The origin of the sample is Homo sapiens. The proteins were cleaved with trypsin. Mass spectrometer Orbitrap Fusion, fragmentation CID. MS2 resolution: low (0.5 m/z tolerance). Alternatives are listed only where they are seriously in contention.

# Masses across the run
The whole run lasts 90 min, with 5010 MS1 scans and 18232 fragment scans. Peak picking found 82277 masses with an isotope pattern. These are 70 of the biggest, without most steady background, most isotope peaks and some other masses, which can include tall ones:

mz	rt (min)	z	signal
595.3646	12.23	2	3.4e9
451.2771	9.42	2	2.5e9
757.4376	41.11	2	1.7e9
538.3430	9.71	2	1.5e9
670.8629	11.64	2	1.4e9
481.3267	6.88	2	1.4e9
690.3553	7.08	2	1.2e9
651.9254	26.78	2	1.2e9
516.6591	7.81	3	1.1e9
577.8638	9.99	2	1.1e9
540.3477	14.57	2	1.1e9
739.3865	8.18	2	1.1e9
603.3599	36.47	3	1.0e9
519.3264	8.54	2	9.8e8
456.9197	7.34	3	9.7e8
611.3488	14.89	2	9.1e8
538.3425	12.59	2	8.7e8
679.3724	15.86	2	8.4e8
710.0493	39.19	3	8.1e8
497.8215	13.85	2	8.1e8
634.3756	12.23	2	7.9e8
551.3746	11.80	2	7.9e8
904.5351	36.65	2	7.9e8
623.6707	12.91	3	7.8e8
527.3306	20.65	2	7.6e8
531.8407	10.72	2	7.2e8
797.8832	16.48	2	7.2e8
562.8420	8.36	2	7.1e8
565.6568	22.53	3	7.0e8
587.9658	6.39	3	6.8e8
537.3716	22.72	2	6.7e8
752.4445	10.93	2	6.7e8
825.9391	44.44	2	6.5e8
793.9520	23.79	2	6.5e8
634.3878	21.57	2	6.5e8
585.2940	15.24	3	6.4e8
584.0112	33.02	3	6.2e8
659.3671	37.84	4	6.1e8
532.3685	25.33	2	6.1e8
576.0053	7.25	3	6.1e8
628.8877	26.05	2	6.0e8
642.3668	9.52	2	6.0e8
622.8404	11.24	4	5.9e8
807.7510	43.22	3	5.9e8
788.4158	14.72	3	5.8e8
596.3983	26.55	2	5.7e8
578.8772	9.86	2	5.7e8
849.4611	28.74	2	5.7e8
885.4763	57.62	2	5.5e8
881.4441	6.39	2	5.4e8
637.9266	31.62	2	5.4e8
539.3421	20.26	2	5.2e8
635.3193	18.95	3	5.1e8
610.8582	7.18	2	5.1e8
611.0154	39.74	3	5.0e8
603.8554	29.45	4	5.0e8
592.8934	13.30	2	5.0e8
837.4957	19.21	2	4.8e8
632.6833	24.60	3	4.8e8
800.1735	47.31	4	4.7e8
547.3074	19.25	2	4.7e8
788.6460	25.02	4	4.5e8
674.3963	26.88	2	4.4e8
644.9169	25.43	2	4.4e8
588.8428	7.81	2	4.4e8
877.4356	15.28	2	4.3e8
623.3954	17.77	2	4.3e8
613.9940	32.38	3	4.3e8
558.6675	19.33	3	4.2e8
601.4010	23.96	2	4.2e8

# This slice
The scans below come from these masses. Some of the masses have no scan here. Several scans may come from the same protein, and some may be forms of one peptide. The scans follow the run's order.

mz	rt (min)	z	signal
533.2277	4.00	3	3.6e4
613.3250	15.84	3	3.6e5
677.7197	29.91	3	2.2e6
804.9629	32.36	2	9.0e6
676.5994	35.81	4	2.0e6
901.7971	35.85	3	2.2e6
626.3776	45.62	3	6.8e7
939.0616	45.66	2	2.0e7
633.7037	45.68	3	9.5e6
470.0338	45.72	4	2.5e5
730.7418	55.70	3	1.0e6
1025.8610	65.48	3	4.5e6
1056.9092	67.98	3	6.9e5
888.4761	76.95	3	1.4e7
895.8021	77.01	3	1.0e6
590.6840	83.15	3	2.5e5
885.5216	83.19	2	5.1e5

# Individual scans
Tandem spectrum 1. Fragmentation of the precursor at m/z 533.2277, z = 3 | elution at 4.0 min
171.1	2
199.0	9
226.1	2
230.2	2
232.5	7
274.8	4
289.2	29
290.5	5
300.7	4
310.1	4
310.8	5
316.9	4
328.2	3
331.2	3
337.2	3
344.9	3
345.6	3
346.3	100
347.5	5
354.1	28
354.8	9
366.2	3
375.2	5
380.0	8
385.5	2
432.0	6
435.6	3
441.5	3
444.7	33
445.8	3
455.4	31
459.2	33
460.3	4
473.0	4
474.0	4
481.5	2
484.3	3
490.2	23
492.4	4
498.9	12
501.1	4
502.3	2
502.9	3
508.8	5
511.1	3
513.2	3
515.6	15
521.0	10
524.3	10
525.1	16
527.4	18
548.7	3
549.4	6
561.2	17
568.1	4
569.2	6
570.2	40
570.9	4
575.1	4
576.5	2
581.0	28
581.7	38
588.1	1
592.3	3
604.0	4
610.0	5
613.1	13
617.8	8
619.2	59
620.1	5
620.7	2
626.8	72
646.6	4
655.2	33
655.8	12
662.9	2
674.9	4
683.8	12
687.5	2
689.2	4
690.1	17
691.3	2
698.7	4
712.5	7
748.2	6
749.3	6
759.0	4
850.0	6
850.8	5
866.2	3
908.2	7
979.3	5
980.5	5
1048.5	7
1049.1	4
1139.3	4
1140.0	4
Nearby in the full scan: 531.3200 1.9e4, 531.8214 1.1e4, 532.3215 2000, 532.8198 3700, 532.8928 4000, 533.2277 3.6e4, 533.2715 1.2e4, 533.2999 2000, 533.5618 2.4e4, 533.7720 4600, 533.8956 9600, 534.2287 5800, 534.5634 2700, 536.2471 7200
Marked peaks: 289.2 y3, 346.3 y4, 459.2 y5, 619.2 y6, 310.1 y6++, 748.2 y7, 908.2 y8, 592.3 y10++, 575.1 b3, 690.1 b4, 979.3 b6, 490.2 b6++, 1139.3 b7, 570.2 b7++, 626.8 b8++, 655.2 b9++, 683.8 b10++, 561.2 b7-H2O++, 617.8 b8-H2O++, 527.4 precursor-H2O+++, 460.3 y5 M+1, 620.1 y6 M+1, 691.3 b4 M+1
Best candidate: (tmt)-QGC(cam)DC(cam)EC(cam)LGGGR
Match confidence: near certain, 99%
Other possibilities: none in contention

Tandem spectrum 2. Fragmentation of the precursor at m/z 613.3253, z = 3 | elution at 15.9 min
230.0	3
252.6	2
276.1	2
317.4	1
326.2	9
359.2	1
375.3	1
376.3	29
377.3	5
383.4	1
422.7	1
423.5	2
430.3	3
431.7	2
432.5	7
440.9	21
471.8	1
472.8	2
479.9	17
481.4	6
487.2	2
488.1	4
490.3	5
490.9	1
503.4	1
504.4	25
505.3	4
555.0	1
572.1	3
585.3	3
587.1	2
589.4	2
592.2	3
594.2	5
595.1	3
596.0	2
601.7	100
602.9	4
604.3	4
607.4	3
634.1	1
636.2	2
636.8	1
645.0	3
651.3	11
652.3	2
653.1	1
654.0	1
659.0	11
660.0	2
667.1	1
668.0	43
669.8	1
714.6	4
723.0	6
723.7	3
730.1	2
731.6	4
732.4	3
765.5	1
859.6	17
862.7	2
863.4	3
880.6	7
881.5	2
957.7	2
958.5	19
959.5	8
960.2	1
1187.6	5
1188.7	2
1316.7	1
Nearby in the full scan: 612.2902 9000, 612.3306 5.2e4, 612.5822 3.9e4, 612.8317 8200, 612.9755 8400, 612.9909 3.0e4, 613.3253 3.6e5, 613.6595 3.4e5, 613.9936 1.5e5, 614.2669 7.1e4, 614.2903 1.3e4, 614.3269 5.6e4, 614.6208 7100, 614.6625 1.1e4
Marked peaks: 376.3 y1, 504.4 y2, 651.3 y3, 326.2 y3++, 880.6 y5, 440.9 y5++, 490.3 y6++, 859.6 b5, 430.3 b5++, 958.5 b6, 479.9 b6++, 1187.6 b8, 594.2 b8++, 668.0 b9++, 863.4 y5-NH3, 731.6 y10-H2O++, 585.3 b8-H2O++, 659.0 b9-H2O++, 723.0 b10-H2O++, 607.4 precursor-H2O+++, 377.3 y1 M+1, 505.3 y2 M+1, 652.3 y3 M+1, 881.5 y5 M+1, 959.5 b6 M+1, 1188.7 b8 M+1
Best candidate: (tmt)-ELEEEVN(deam)NFQK(tmt)
Match confidence: very likely, 90%
Other possibilities: (tmt)-ELEEEVNN(deam)FQK(tmt) [long shot, 10%]
Same sequence; the site is what is uncertain.

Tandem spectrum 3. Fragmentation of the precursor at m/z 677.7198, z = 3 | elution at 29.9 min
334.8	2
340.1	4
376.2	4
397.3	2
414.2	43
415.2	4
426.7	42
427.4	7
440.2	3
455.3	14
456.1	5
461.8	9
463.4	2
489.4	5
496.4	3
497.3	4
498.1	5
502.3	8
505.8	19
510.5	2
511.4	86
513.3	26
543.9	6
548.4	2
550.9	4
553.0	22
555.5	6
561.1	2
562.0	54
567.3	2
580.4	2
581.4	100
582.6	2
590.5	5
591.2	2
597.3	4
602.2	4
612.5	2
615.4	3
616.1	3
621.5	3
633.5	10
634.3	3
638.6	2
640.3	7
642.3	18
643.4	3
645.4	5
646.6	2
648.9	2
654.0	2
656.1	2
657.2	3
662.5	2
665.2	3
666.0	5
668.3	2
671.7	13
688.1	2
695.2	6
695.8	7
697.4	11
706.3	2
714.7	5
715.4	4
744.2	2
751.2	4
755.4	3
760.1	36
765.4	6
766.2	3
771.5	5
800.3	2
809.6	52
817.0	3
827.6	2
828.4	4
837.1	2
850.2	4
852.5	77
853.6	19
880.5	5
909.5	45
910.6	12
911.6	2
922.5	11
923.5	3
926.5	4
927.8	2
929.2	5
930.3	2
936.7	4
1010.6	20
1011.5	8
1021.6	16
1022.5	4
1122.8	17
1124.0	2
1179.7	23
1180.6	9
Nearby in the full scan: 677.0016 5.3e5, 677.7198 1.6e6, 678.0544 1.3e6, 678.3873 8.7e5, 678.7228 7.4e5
Marked peaks: 414.2 y4, 513.3 y5, 642.3 y6, 755.4 y7, 852.5 y8, 426.7 y8++, 909.5 y9, 455.3 y9++, 1010.6 y10, 505.8 y10++, 440.2 b2, 511.4 b3, 640.3 b4, 697.4 b5, 922.5 b7, 461.8 b7++, 1021.6 b8, 562.0 b9++, 1179.7 b10, 760.1 b13++, 809.6 b14++, 397.3 y4-NH3, 553.0 b9-H2O++, 581.4 b10-H2O++, 671.7 precursor-H2O+++, 415.2 y4 M+1, 643.4 y6 M+1, 853.6 y8 M+1, 910.6 y9 M+1, 923.5 b7 M+1, 1011.5 y10 M+1, 1022.5 b8 M+1, 1180.6 b10 M+1
Best candidate: (tmt)-PLAEGPQVTGPIEVPAAR
Match confidence: near certain, 99%
Other possibilities: none in contention

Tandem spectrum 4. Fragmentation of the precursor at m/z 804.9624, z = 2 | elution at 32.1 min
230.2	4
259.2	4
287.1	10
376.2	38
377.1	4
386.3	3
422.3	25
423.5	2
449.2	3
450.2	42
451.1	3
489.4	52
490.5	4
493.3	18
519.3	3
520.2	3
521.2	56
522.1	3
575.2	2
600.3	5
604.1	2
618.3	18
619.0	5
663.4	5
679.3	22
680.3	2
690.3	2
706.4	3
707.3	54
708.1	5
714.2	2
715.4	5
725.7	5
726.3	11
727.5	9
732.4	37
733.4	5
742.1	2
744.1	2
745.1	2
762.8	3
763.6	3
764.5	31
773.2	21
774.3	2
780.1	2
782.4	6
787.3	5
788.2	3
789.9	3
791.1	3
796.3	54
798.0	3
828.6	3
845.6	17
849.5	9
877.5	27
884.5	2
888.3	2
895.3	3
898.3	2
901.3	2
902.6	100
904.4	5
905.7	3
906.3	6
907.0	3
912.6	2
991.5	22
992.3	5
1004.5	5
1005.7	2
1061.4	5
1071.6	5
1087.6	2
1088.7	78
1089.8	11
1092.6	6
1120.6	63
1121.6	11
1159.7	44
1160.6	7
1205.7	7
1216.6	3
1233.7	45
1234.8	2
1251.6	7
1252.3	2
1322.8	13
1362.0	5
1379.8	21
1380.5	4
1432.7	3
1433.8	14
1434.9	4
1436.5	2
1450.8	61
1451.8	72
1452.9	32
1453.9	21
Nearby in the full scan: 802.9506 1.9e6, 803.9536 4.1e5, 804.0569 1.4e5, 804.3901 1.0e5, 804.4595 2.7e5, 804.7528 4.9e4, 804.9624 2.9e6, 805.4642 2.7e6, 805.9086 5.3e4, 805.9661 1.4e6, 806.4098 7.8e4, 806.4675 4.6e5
Marked peaks: 376.2 y1, 489.4 y2, 618.3 y3, 732.4 y4, 845.6 y5, 902.6 y6, 1088.7 y7, 1159.7 y8, 1322.8 y9, 287.1 b1, 450.2 b2, 521.2 b3, 707.3 b4, 764.5 b5, 877.5 b6, 991.5 b7, 1120.6 b8, 1233.7 b9, 600.3 y3-H2O, 715.4 y4-NH3, 884.5 y6-H2O, 1071.6 y7-NH3, 1216.6 b9-NH3, 259.2 a1, 422.3 a2, 493.3 a3, 679.3 a4, 849.5 a6, 1205.7 a9, 796.3 precursor-H2O++, 377.1 y1 M+1, 451.1 b2 M+1, 490.5 y2 M+1, 522.1 b3 M+1, 733.4 y4 M+1, 992.3 b7 M+1, 1089.8 y7 M+1, 1121.6 b8 M+1, 1160.6 y8 M+1, 1234.8 b9 M+1
Best candidate: (tmt)-GYAWGLNELK(tmt)
Match confidence: near certain, 99%
Other possibilities: none in contention

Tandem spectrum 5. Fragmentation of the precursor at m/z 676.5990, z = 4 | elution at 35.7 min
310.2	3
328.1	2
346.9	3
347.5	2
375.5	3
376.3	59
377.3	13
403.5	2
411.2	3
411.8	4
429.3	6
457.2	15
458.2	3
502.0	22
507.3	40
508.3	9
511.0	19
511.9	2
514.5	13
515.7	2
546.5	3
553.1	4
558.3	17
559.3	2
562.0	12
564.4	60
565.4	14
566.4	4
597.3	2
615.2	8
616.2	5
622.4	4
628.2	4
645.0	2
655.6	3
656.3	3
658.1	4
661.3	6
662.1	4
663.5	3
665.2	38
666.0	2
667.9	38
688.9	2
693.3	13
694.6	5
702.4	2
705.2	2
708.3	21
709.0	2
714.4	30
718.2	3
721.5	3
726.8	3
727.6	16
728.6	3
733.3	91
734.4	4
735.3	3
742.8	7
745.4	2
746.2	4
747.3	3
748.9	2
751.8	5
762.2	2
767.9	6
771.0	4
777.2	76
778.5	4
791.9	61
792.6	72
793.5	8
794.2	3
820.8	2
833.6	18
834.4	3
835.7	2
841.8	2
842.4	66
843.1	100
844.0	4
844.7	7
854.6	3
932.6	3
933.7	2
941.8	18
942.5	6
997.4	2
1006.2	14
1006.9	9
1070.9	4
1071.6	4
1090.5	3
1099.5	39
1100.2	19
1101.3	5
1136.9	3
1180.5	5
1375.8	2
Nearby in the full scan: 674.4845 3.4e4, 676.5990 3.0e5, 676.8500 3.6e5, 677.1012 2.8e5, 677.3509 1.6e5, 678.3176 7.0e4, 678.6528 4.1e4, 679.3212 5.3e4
Marked peaks: 376.3 y1, 507.3 y2, 564.4 y3, 693.3 y4, 511.0 y7++, 791.9 b11++, 842.4 b12++, 941.8 b14++, 1006.2 b15++, 1099.5 b17++, 833.6 b12-H2O++, 377.3 y1 M+1, 508.3 y2 M+1, 565.4 y3 M+1
Best candidate: (tmt)-QNWFWGHQGLVTPTEEGMK(tmt)
Match confidence: near certain, 99%
Other possibilities: none in contention

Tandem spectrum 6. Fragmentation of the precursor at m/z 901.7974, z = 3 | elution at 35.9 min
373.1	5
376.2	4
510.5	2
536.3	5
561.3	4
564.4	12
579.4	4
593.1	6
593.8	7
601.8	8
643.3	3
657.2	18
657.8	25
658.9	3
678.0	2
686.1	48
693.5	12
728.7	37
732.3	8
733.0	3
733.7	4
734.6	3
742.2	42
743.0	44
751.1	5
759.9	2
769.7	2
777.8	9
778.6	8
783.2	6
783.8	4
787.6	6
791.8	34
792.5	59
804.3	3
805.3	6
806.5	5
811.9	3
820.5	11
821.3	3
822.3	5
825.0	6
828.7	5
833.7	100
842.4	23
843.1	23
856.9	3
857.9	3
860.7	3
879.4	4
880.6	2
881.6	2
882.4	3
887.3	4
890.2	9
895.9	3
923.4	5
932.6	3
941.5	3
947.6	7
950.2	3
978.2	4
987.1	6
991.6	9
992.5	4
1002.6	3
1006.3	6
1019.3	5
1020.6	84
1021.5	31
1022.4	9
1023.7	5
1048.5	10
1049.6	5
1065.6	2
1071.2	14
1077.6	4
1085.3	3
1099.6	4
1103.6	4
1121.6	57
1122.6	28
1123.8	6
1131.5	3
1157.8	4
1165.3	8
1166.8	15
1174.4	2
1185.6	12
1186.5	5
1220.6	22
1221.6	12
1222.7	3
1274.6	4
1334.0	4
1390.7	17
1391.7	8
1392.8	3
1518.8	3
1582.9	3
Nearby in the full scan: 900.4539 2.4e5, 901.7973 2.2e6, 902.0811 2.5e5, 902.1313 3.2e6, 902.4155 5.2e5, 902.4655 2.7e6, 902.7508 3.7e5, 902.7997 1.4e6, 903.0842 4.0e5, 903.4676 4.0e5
The same neutral mass as scan 5, at another charge and at about the same time. Recurring here: that scan's b11++, b12++, y1, y3 and y4.
Marked peaks: 376.2 y1, 564.4 y3, 693.5 y4, 923.4 y6, 1020.6 y7, 1121.6 y8, 1220.6 y9, 1390.7 y11, 1518.8 y12, 759.9 y12++, 856.9 y14++, 950.2 y15++, 1023.7 y16++, 991.6 b5, 1048.5 b6, 1185.6 b7, 657.8 b8++, 686.1 b9++, 742.2 b10++, 1582.9 b11, 791.8 b11++, 842.4 b12++, 1103.6 y8-H2O, 992.5 b5 M+1, 1021.5 y7 M+1, 1049.6 b6 M+1, 1122.6 y8 M+1, 1186.5 b7 M+1, 1221.6 y9 M+1, 1391.7 y11 M+1
Best candidate: (tmt)-QNWFWGHQGLVTPTEEGMK(tmt)
Match confidence: near certain, 99%
Other possibilities: none in contention

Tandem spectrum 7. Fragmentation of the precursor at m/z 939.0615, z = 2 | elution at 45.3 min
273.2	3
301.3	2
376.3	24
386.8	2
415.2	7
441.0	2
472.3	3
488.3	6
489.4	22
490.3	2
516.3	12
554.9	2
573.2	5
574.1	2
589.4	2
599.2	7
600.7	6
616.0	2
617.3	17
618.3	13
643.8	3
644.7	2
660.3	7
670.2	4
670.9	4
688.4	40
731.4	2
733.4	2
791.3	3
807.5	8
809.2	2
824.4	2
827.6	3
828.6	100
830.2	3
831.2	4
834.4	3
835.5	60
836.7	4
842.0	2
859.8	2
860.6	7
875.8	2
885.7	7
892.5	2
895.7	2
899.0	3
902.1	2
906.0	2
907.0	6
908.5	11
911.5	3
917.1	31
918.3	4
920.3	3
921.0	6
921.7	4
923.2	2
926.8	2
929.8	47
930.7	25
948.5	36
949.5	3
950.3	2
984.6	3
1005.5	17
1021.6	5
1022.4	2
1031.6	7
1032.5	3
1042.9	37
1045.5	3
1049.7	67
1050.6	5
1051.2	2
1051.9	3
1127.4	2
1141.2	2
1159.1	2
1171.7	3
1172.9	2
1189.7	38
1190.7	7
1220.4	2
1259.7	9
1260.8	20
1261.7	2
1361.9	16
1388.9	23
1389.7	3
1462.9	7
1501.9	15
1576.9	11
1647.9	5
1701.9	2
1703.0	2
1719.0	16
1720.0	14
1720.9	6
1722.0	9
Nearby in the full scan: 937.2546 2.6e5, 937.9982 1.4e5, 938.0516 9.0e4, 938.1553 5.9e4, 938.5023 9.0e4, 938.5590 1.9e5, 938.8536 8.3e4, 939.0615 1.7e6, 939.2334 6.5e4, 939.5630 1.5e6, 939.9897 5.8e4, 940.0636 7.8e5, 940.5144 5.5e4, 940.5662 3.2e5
Marked peaks: 376.3 y1, 489.4 y2, 731.4 y4, 828.6 y5, 1042.9 y7, 1189.7 y8, 1260.8 y9, 1361.9 y10, 1462.9 y11, 1576.9 y12, 301.3 b1, 415.2 b2, 516.3 b3, 617.3 b4, 688.4 b5, 835.5 b6, 948.5 b7, 1049.7 b8, 1259.7 b10, 1388.9 b11, 1501.9 b12, 472.3 y2-NH3, 1171.7 y8-H2O, 1031.6 b8-H2O, 273.2 a1, 488.3 a3, 589.4 a4, 660.3 a5, 807.5 a6, 490.3 y2 M+1, 949.5 b7 M+1, 1032.5 b8-H2O M+1, 1050.6 b8 M+1, 1172.9 y8-H2O M+1, 1190.7 y8 M+1, 1261.7 y9 M+1, 1389.7 b11 M+1
Best candidate: (tmt)-ANTTAFLTPLEIK(tmt)
Match confidence: near certain, 99%
Other possibilities: none in contention

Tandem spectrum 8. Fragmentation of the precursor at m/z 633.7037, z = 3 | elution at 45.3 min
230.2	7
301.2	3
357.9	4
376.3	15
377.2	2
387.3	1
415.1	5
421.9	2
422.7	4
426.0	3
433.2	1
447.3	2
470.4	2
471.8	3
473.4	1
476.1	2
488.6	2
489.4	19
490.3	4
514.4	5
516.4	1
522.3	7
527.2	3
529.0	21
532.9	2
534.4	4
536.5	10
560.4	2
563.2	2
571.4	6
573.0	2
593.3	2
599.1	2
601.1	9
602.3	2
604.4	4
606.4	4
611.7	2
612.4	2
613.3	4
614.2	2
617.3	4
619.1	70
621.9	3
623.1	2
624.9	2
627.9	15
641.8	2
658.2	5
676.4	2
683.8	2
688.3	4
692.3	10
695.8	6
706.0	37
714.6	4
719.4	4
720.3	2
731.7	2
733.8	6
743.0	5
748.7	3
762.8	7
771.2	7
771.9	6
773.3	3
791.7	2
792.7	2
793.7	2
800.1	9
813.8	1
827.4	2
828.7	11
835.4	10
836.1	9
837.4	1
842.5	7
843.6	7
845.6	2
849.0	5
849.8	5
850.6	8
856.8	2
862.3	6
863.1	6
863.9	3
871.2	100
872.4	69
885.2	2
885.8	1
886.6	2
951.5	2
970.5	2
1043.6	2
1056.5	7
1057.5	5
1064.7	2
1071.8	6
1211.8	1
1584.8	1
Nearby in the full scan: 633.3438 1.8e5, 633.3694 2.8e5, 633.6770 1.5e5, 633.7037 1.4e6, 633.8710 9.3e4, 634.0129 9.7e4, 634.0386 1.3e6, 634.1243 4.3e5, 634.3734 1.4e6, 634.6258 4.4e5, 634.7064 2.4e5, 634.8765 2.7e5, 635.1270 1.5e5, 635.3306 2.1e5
Against scan 7, the neutral mass is about 21.98 Da heavier. The peaks in common include scan 7's b1, b4, b5, b6, y1 and y2. Shifted by that mass: scan 7's y5 to 850.6, y7 to 1064.7, y8 to 1211.8.
Marked peaks: 376.3 y1, 489.4 y2, 850.6 y5, 426.0 y5++, 1064.7 y7, 1211.8 y8, 606.4 y8++, 641.8 y9++, 692.3 y10++, 743.0 y11++, 800.1 y12++, 301.2 b1, 617.3 b4, 688.3 b5, 835.4 b6, 706.0 b11++, 627.9 precursor-H2O+++, 377.2 y1 M+1, 490.3 y2 M+1
Best candidate: (tmt)-ANTTAFLTPLEIK(tmt) plus a sodium ion in place of a proton (+21.982 Da), site not determined
Match confidence: very likely, 90%
Other possibilities: none in contention

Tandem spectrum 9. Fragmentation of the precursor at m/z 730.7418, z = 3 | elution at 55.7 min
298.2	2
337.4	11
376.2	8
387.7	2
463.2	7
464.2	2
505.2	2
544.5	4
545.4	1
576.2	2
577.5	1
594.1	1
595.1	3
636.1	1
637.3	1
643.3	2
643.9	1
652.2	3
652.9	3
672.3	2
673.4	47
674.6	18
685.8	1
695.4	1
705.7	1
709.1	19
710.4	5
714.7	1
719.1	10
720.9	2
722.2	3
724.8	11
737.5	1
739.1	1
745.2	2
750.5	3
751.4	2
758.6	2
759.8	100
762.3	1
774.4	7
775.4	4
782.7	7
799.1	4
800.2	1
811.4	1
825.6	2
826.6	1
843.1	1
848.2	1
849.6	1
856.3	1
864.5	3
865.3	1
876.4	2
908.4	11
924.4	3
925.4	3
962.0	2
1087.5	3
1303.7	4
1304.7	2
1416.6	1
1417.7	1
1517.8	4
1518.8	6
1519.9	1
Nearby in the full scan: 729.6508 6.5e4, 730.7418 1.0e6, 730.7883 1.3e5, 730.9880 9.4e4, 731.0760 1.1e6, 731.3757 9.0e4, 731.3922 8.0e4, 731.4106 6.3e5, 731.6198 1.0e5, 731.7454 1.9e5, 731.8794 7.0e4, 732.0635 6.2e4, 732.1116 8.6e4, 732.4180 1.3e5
Marked peaks: 376.2 y1, 463.2 y2, 576.2 y3, 673.4 y4, 337.4 y4++, 774.4 y5, 387.7 y5++, 710.4 b4, 924.4 b6, 1087.5 b7, 544.5 b7++, 595.1 b8++, 1303.7 b9, 652.2 b9++, 709.1 b10++, 1517.8 b11, 759.8 b11++, 864.5 b13++, 908.4 b14++, 750.5 b11-H2O++, 799.1 b12-H2O++, 724.8 precursor-H2O+++, 464.2 y2 M+1, 674.6 y4 M+1, 775.4 y5 M+1, 1304.7 b9 M+1
Best candidate: (tmt)-FYVADVYTDLTPLSK(tmt)
Match confidence: near certain, 99%
Other possibilities: none in contention

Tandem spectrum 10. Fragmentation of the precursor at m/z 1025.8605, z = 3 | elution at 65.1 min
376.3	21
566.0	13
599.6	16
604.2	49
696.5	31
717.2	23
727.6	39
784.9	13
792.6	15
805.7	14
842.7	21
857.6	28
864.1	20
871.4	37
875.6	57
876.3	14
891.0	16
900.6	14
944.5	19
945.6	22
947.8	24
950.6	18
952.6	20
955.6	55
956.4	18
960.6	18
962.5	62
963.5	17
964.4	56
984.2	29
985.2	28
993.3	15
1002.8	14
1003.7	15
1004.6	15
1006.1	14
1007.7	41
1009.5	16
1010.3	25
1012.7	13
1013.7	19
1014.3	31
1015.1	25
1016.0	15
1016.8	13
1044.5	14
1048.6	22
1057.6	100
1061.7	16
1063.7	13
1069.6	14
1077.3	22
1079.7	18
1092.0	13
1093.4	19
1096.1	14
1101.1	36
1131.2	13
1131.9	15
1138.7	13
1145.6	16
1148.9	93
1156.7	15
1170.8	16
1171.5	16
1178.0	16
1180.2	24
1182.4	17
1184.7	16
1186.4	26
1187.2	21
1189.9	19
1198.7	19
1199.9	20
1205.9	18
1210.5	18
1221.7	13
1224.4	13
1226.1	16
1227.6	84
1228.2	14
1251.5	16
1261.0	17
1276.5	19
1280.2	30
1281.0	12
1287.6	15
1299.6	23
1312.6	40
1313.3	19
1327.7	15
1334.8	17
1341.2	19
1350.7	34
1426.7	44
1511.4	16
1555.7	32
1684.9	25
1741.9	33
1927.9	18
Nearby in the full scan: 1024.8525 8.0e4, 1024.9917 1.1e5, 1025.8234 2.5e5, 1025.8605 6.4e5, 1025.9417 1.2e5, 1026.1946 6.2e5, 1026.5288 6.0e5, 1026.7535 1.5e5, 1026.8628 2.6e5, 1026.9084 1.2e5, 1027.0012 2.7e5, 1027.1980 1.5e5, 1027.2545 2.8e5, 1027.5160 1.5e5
Marked peaks: 376.3 y1, 604.2 y3, 875.6 y6, 962.5 y7, 1148.9 y8, 1334.8 y9, 696.5 y10++, 727.6 b5, 955.6 b7, 1069.6 b8, 1198.7 b9, 1327.7 b10, 1426.7 b11, 1555.7 b12, 1684.9 b13, 1741.9 b14, 871.4 b14++, 1927.9 b15, 964.4 b15++, 1057.6 b16++, 1101.1 b17++, 1180.2 b19++, 1350.7 b22++, 944.5 y7-H2O, 1048.6 b16-H2O++, 1227.6 b20-H2O++, 956.4 b7 M+1, 963.5 y7 M+1
Best candidate: (tmt)-VGDIIDINEEVEEGWWSGTLNNK(tmt)
Match confidence: near certain, 99%
Other possibilities: none in contention

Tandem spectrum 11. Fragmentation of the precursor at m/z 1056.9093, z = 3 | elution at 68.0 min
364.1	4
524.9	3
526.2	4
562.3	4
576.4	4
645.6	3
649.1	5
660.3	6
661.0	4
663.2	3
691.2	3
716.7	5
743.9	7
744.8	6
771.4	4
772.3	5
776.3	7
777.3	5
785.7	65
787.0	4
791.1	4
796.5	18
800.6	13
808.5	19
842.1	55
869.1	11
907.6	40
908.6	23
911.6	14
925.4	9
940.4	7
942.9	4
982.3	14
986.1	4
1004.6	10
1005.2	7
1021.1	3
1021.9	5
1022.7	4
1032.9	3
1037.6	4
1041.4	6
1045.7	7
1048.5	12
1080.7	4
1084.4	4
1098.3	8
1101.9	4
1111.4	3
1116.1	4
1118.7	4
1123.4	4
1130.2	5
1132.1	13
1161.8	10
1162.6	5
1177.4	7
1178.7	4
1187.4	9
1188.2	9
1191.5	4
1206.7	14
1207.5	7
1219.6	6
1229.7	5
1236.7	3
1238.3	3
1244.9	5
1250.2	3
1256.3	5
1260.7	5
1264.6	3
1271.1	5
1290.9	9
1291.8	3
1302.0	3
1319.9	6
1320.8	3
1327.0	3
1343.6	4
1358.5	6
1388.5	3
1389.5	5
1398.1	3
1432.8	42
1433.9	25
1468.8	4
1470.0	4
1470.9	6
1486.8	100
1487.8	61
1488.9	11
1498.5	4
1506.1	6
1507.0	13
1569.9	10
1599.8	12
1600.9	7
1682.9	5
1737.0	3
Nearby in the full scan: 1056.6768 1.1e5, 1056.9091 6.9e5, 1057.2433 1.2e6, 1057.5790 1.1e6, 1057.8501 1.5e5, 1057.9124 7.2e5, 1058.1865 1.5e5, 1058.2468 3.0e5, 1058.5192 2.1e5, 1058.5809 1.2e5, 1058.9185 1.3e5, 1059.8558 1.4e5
Marked peaks: 796.5 y4, 911.6 y5, 1048.5 y6, 1161.8 y7, 1290.9 y8, 1486.8 y10, 1599.8 y11, 800.6 y11++, 1737.0 y12, 869.1 y12++, 925.4 y13++, 982.3 y14++, 808.5 b5, 907.6 b6, 1206.7 b9, 1319.9 b10, 1432.8 b11, 1569.9 b12, 785.7 b12++, 1682.9 b13, 842.1 b13++, 1187.4 b19++, 1260.7 b20++, 1468.8 y10-H2O, 1004.6 b7 or b16++, 908.6 b6 M+1, 1162.6 y7 M+1, 1291.8 y8 M+1, 1320.8 b10 M+1, 1433.9 b11 M+1, 1487.8 y10 M+1, 1600.9 y11 M+1
Best candidate: (tmt)-SYSLQVPSDILHLPVELHDFSWK(tmt)
Match confidence: near certain, 99%
Other possibilities: none in contention

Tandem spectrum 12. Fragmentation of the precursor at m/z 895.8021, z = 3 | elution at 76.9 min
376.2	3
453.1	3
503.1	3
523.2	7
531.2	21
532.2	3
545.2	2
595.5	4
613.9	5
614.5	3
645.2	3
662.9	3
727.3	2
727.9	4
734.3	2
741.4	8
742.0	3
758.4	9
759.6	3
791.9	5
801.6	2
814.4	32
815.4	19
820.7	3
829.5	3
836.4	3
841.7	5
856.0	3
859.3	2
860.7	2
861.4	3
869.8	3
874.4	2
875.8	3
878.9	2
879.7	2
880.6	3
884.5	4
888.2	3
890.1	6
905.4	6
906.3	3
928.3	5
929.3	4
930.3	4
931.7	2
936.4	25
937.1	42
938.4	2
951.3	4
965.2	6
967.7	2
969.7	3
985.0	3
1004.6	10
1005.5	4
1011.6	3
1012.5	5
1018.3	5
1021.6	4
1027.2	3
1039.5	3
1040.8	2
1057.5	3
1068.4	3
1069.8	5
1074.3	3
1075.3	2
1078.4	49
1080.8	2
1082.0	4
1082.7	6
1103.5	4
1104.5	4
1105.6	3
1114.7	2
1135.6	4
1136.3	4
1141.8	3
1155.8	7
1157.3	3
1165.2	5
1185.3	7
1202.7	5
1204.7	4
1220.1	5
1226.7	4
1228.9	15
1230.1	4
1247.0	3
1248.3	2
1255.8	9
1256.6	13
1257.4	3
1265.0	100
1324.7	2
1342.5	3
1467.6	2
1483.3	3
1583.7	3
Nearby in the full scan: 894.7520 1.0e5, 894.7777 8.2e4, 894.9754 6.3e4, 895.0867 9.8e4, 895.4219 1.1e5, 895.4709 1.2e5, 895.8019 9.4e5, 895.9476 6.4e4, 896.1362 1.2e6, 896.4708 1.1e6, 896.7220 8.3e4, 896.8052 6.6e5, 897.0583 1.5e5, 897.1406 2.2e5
Marked peaks: 376.2 y1, 523.2 y2, 814.4 y4, 1057.5 y6, 791.9 y10++, 1078.4 y15++, 1135.6 y16++, 531.2 b3, 645.2 b4, 758.4 b5, 905.4 b6, 1004.6 b7, 1103.5 b8, 1202.7 b9, 936.4 b14++, 1039.5 y6-H2O, 532.2 b3 M+1, 759.6 b5 M+1, 815.4 y4 M+1, 906.3 b6 M+1, 1005.5 b7 M+1, 1104.5 b8 M+1
Best candidate: (tmt)-SVDNLFVVVQEFQDYQFK(tmt) with a sodium ion in place of a proton (+21.982 Da); the site is not settled
Match confidence: very likely, 90%
Other possibilities: none in contention

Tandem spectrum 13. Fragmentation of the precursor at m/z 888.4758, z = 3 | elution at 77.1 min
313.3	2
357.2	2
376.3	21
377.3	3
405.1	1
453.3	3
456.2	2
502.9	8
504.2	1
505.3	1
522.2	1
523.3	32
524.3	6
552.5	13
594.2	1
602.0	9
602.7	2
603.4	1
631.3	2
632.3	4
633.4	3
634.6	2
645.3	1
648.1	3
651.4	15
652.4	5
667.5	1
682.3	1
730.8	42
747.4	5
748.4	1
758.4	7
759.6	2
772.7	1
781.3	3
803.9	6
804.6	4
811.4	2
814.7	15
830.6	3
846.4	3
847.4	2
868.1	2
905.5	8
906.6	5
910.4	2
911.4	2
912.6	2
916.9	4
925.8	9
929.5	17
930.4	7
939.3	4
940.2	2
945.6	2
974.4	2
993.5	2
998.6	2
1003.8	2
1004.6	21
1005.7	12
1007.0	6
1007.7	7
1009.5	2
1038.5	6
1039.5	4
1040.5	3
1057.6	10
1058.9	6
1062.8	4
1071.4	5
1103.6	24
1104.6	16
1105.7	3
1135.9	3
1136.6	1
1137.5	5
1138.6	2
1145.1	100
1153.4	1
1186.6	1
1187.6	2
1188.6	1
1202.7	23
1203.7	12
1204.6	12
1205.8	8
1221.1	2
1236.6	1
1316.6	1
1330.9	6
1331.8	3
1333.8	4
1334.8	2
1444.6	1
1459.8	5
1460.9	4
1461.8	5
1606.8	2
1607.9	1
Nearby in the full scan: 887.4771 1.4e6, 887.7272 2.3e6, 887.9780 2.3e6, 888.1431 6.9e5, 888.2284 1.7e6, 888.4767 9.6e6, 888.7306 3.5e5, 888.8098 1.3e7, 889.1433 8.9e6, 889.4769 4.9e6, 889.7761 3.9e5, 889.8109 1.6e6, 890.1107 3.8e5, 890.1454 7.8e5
Against scan 12, the neutral mass is about 21.98 Da lighter. Shared peaks include scan 12's b5, b6, b7, b8, b9, y1, y2 and y6. Shifted by that mass, divided by the ion's charge: that scan's b14++ to 925.8.
Marked peaks: 376.3 y1, 523.3 y2, 651.4 y3, 929.5 y5, 1057.6 y6, 1204.6 y7, 1333.8 y8, 1461.8 y9, 830.6 y11++, 758.4 b5, 905.5 b6, 1004.6 b7, 1103.6 b8, 552.5 b8++, 1202.7 b9, 602.0 b9++, 1330.9 b10, 1459.8 b11, 730.8 b11++, 1606.8 b12, 803.9 b12++, 925.8 b14++, 1007.0 b15++, 912.6 y5-NH3, 1187.6 y7-NH3, 377.3 y1 M+1, 524.3 y2 M+1, 652.4 y3 M+1, 759.6 b5 M+1, 906.6 b6 M+1, 930.4 y5 M+1, 1005.7 b7 M+1, 1104.6 b8 M+1, 1188.6 y7-NH3 M+1, 1203.7 b9 M+1, 1205.8 y7 M+1, 1331.8 b10 M+1, 1334.8 y8 M+1, 1460.9 b11 M+1, 1607.9 b12 M+1
Best candidate: (tmt)-SVDNLFVVVQEFQDYQFK(tmt)
Match confidence: near certain, 99%
Other possibilities: none in contention

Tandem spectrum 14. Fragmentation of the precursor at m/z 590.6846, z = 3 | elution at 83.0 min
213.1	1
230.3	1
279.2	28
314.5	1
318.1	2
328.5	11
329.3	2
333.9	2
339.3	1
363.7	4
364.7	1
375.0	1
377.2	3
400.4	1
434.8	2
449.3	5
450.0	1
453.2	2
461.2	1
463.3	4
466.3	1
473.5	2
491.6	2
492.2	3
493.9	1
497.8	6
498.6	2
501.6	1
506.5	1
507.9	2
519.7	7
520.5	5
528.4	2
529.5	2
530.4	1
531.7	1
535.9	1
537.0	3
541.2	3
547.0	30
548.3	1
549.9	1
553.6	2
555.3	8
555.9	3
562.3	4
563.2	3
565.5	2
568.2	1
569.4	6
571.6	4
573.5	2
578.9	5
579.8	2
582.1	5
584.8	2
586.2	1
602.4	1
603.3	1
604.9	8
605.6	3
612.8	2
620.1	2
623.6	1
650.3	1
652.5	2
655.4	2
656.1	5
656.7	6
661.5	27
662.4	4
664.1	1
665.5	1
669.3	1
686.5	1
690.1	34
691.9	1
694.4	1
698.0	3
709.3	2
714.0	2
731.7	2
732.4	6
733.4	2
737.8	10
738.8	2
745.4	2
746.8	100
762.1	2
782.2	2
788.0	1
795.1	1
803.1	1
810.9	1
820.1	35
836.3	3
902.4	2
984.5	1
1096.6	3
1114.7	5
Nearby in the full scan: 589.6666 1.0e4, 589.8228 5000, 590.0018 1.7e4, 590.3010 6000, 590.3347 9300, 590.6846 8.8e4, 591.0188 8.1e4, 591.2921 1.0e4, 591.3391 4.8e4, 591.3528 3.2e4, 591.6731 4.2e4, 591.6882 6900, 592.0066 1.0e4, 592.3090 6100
Marked peaks: 279.2 y2, 449.3 y4, 562.3 y5, 732.4 y7, 1114.7 y11, 528.4 b3, 328.5 b4++, 463.3 b7++, 555.3 b9++, 604.9 b10++, 690.1 b12++, 746.8 b13++, 820.1 b14++, 1096.6 y11-H2O, 737.8 b13-H2O++, 661.5 y6 or b11++, 733.4 y7 M+1
Best candidate: (tmt)-AVQQPDGLAVLGIFL
Match confidence: very likely, 90%
Other possibilities: none in contention

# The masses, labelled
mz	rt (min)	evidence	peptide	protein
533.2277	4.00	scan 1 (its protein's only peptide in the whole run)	(tmt)-QGC(cam)DC(cam)EC(cam)LGGGR	PHPT1 (rests on one peptide)
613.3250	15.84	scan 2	(tmt)-ELEEEVN(deam)NFQK(tmt) (site uncertain)	SEPTIN11
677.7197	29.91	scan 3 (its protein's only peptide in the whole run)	(tmt)-PLAEGPQVTGPIEVPAAR	CRIP2 (rests on one peptide)
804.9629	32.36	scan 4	(tmt)-GYAWGLNELK(tmt)	MAN1A1
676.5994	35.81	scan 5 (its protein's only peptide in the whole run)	(tmt)-QNWFWGHQGLVTPTEEGMK(tmt)	CYP4F11 (rests on one peptide)
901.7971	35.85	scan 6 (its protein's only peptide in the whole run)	(tmt)-QNWFWGHQGLVTPTEEGMK(tmt)	CYP4F11 (rests on one peptide)
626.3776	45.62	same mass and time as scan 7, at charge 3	(tmt)-ANTTAFLTPLEIK(tmt)	CD2AP
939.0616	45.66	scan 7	(tmt)-ANTTAFLTPLEIK(tmt)	CD2AP
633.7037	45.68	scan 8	(tmt)-ANTTAFLTPLEIK(tmt) plus a sodium ion in place of a proton (+21.982 Da), site not determined	CD2AP
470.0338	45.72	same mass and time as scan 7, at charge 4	(tmt)-ANTTAFLTPLEIK(tmt)	CD2AP
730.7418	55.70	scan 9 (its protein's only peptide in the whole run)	(tmt)-FYVADVYTDLTPLSK(tmt)	DICER1 (rests on one peptide)
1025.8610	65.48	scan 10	(tmt)-VGDIIDINEEVEEGWWSGTLNNK(tmt)	CD2AP
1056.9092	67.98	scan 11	(tmt)-SYSLQVPSDILHLPVELHDFSWK(tmt)	CDCP1
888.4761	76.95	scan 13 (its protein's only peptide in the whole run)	(tmt)-SVDNLFVVVQEFQDYQFK(tmt)	THUMPD3 (rests on one peptide)
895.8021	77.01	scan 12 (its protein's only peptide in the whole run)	(tmt)-SVDNLFVVVQEFQDYQFK(tmt) plus a sodium ion in place of a proton (+21.982 Da), site not determined	THUMPD3 (rests on one peptide)
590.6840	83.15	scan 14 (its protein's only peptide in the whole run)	(tmt)-AVQQPDGLAVLGIFL	CA2 (rests on one peptide)
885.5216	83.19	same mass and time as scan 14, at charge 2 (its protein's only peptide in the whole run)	(tmt)-AVQQPDGLAVLGIFL	CA2 (rests on one peptide)

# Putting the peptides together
- Scans 7, 8 and 10: 2 peptides of CD2-associated protein (CD2AP, Q9Y5K6). These scans cover residues 131-153 and 558-570 of its 639 residues.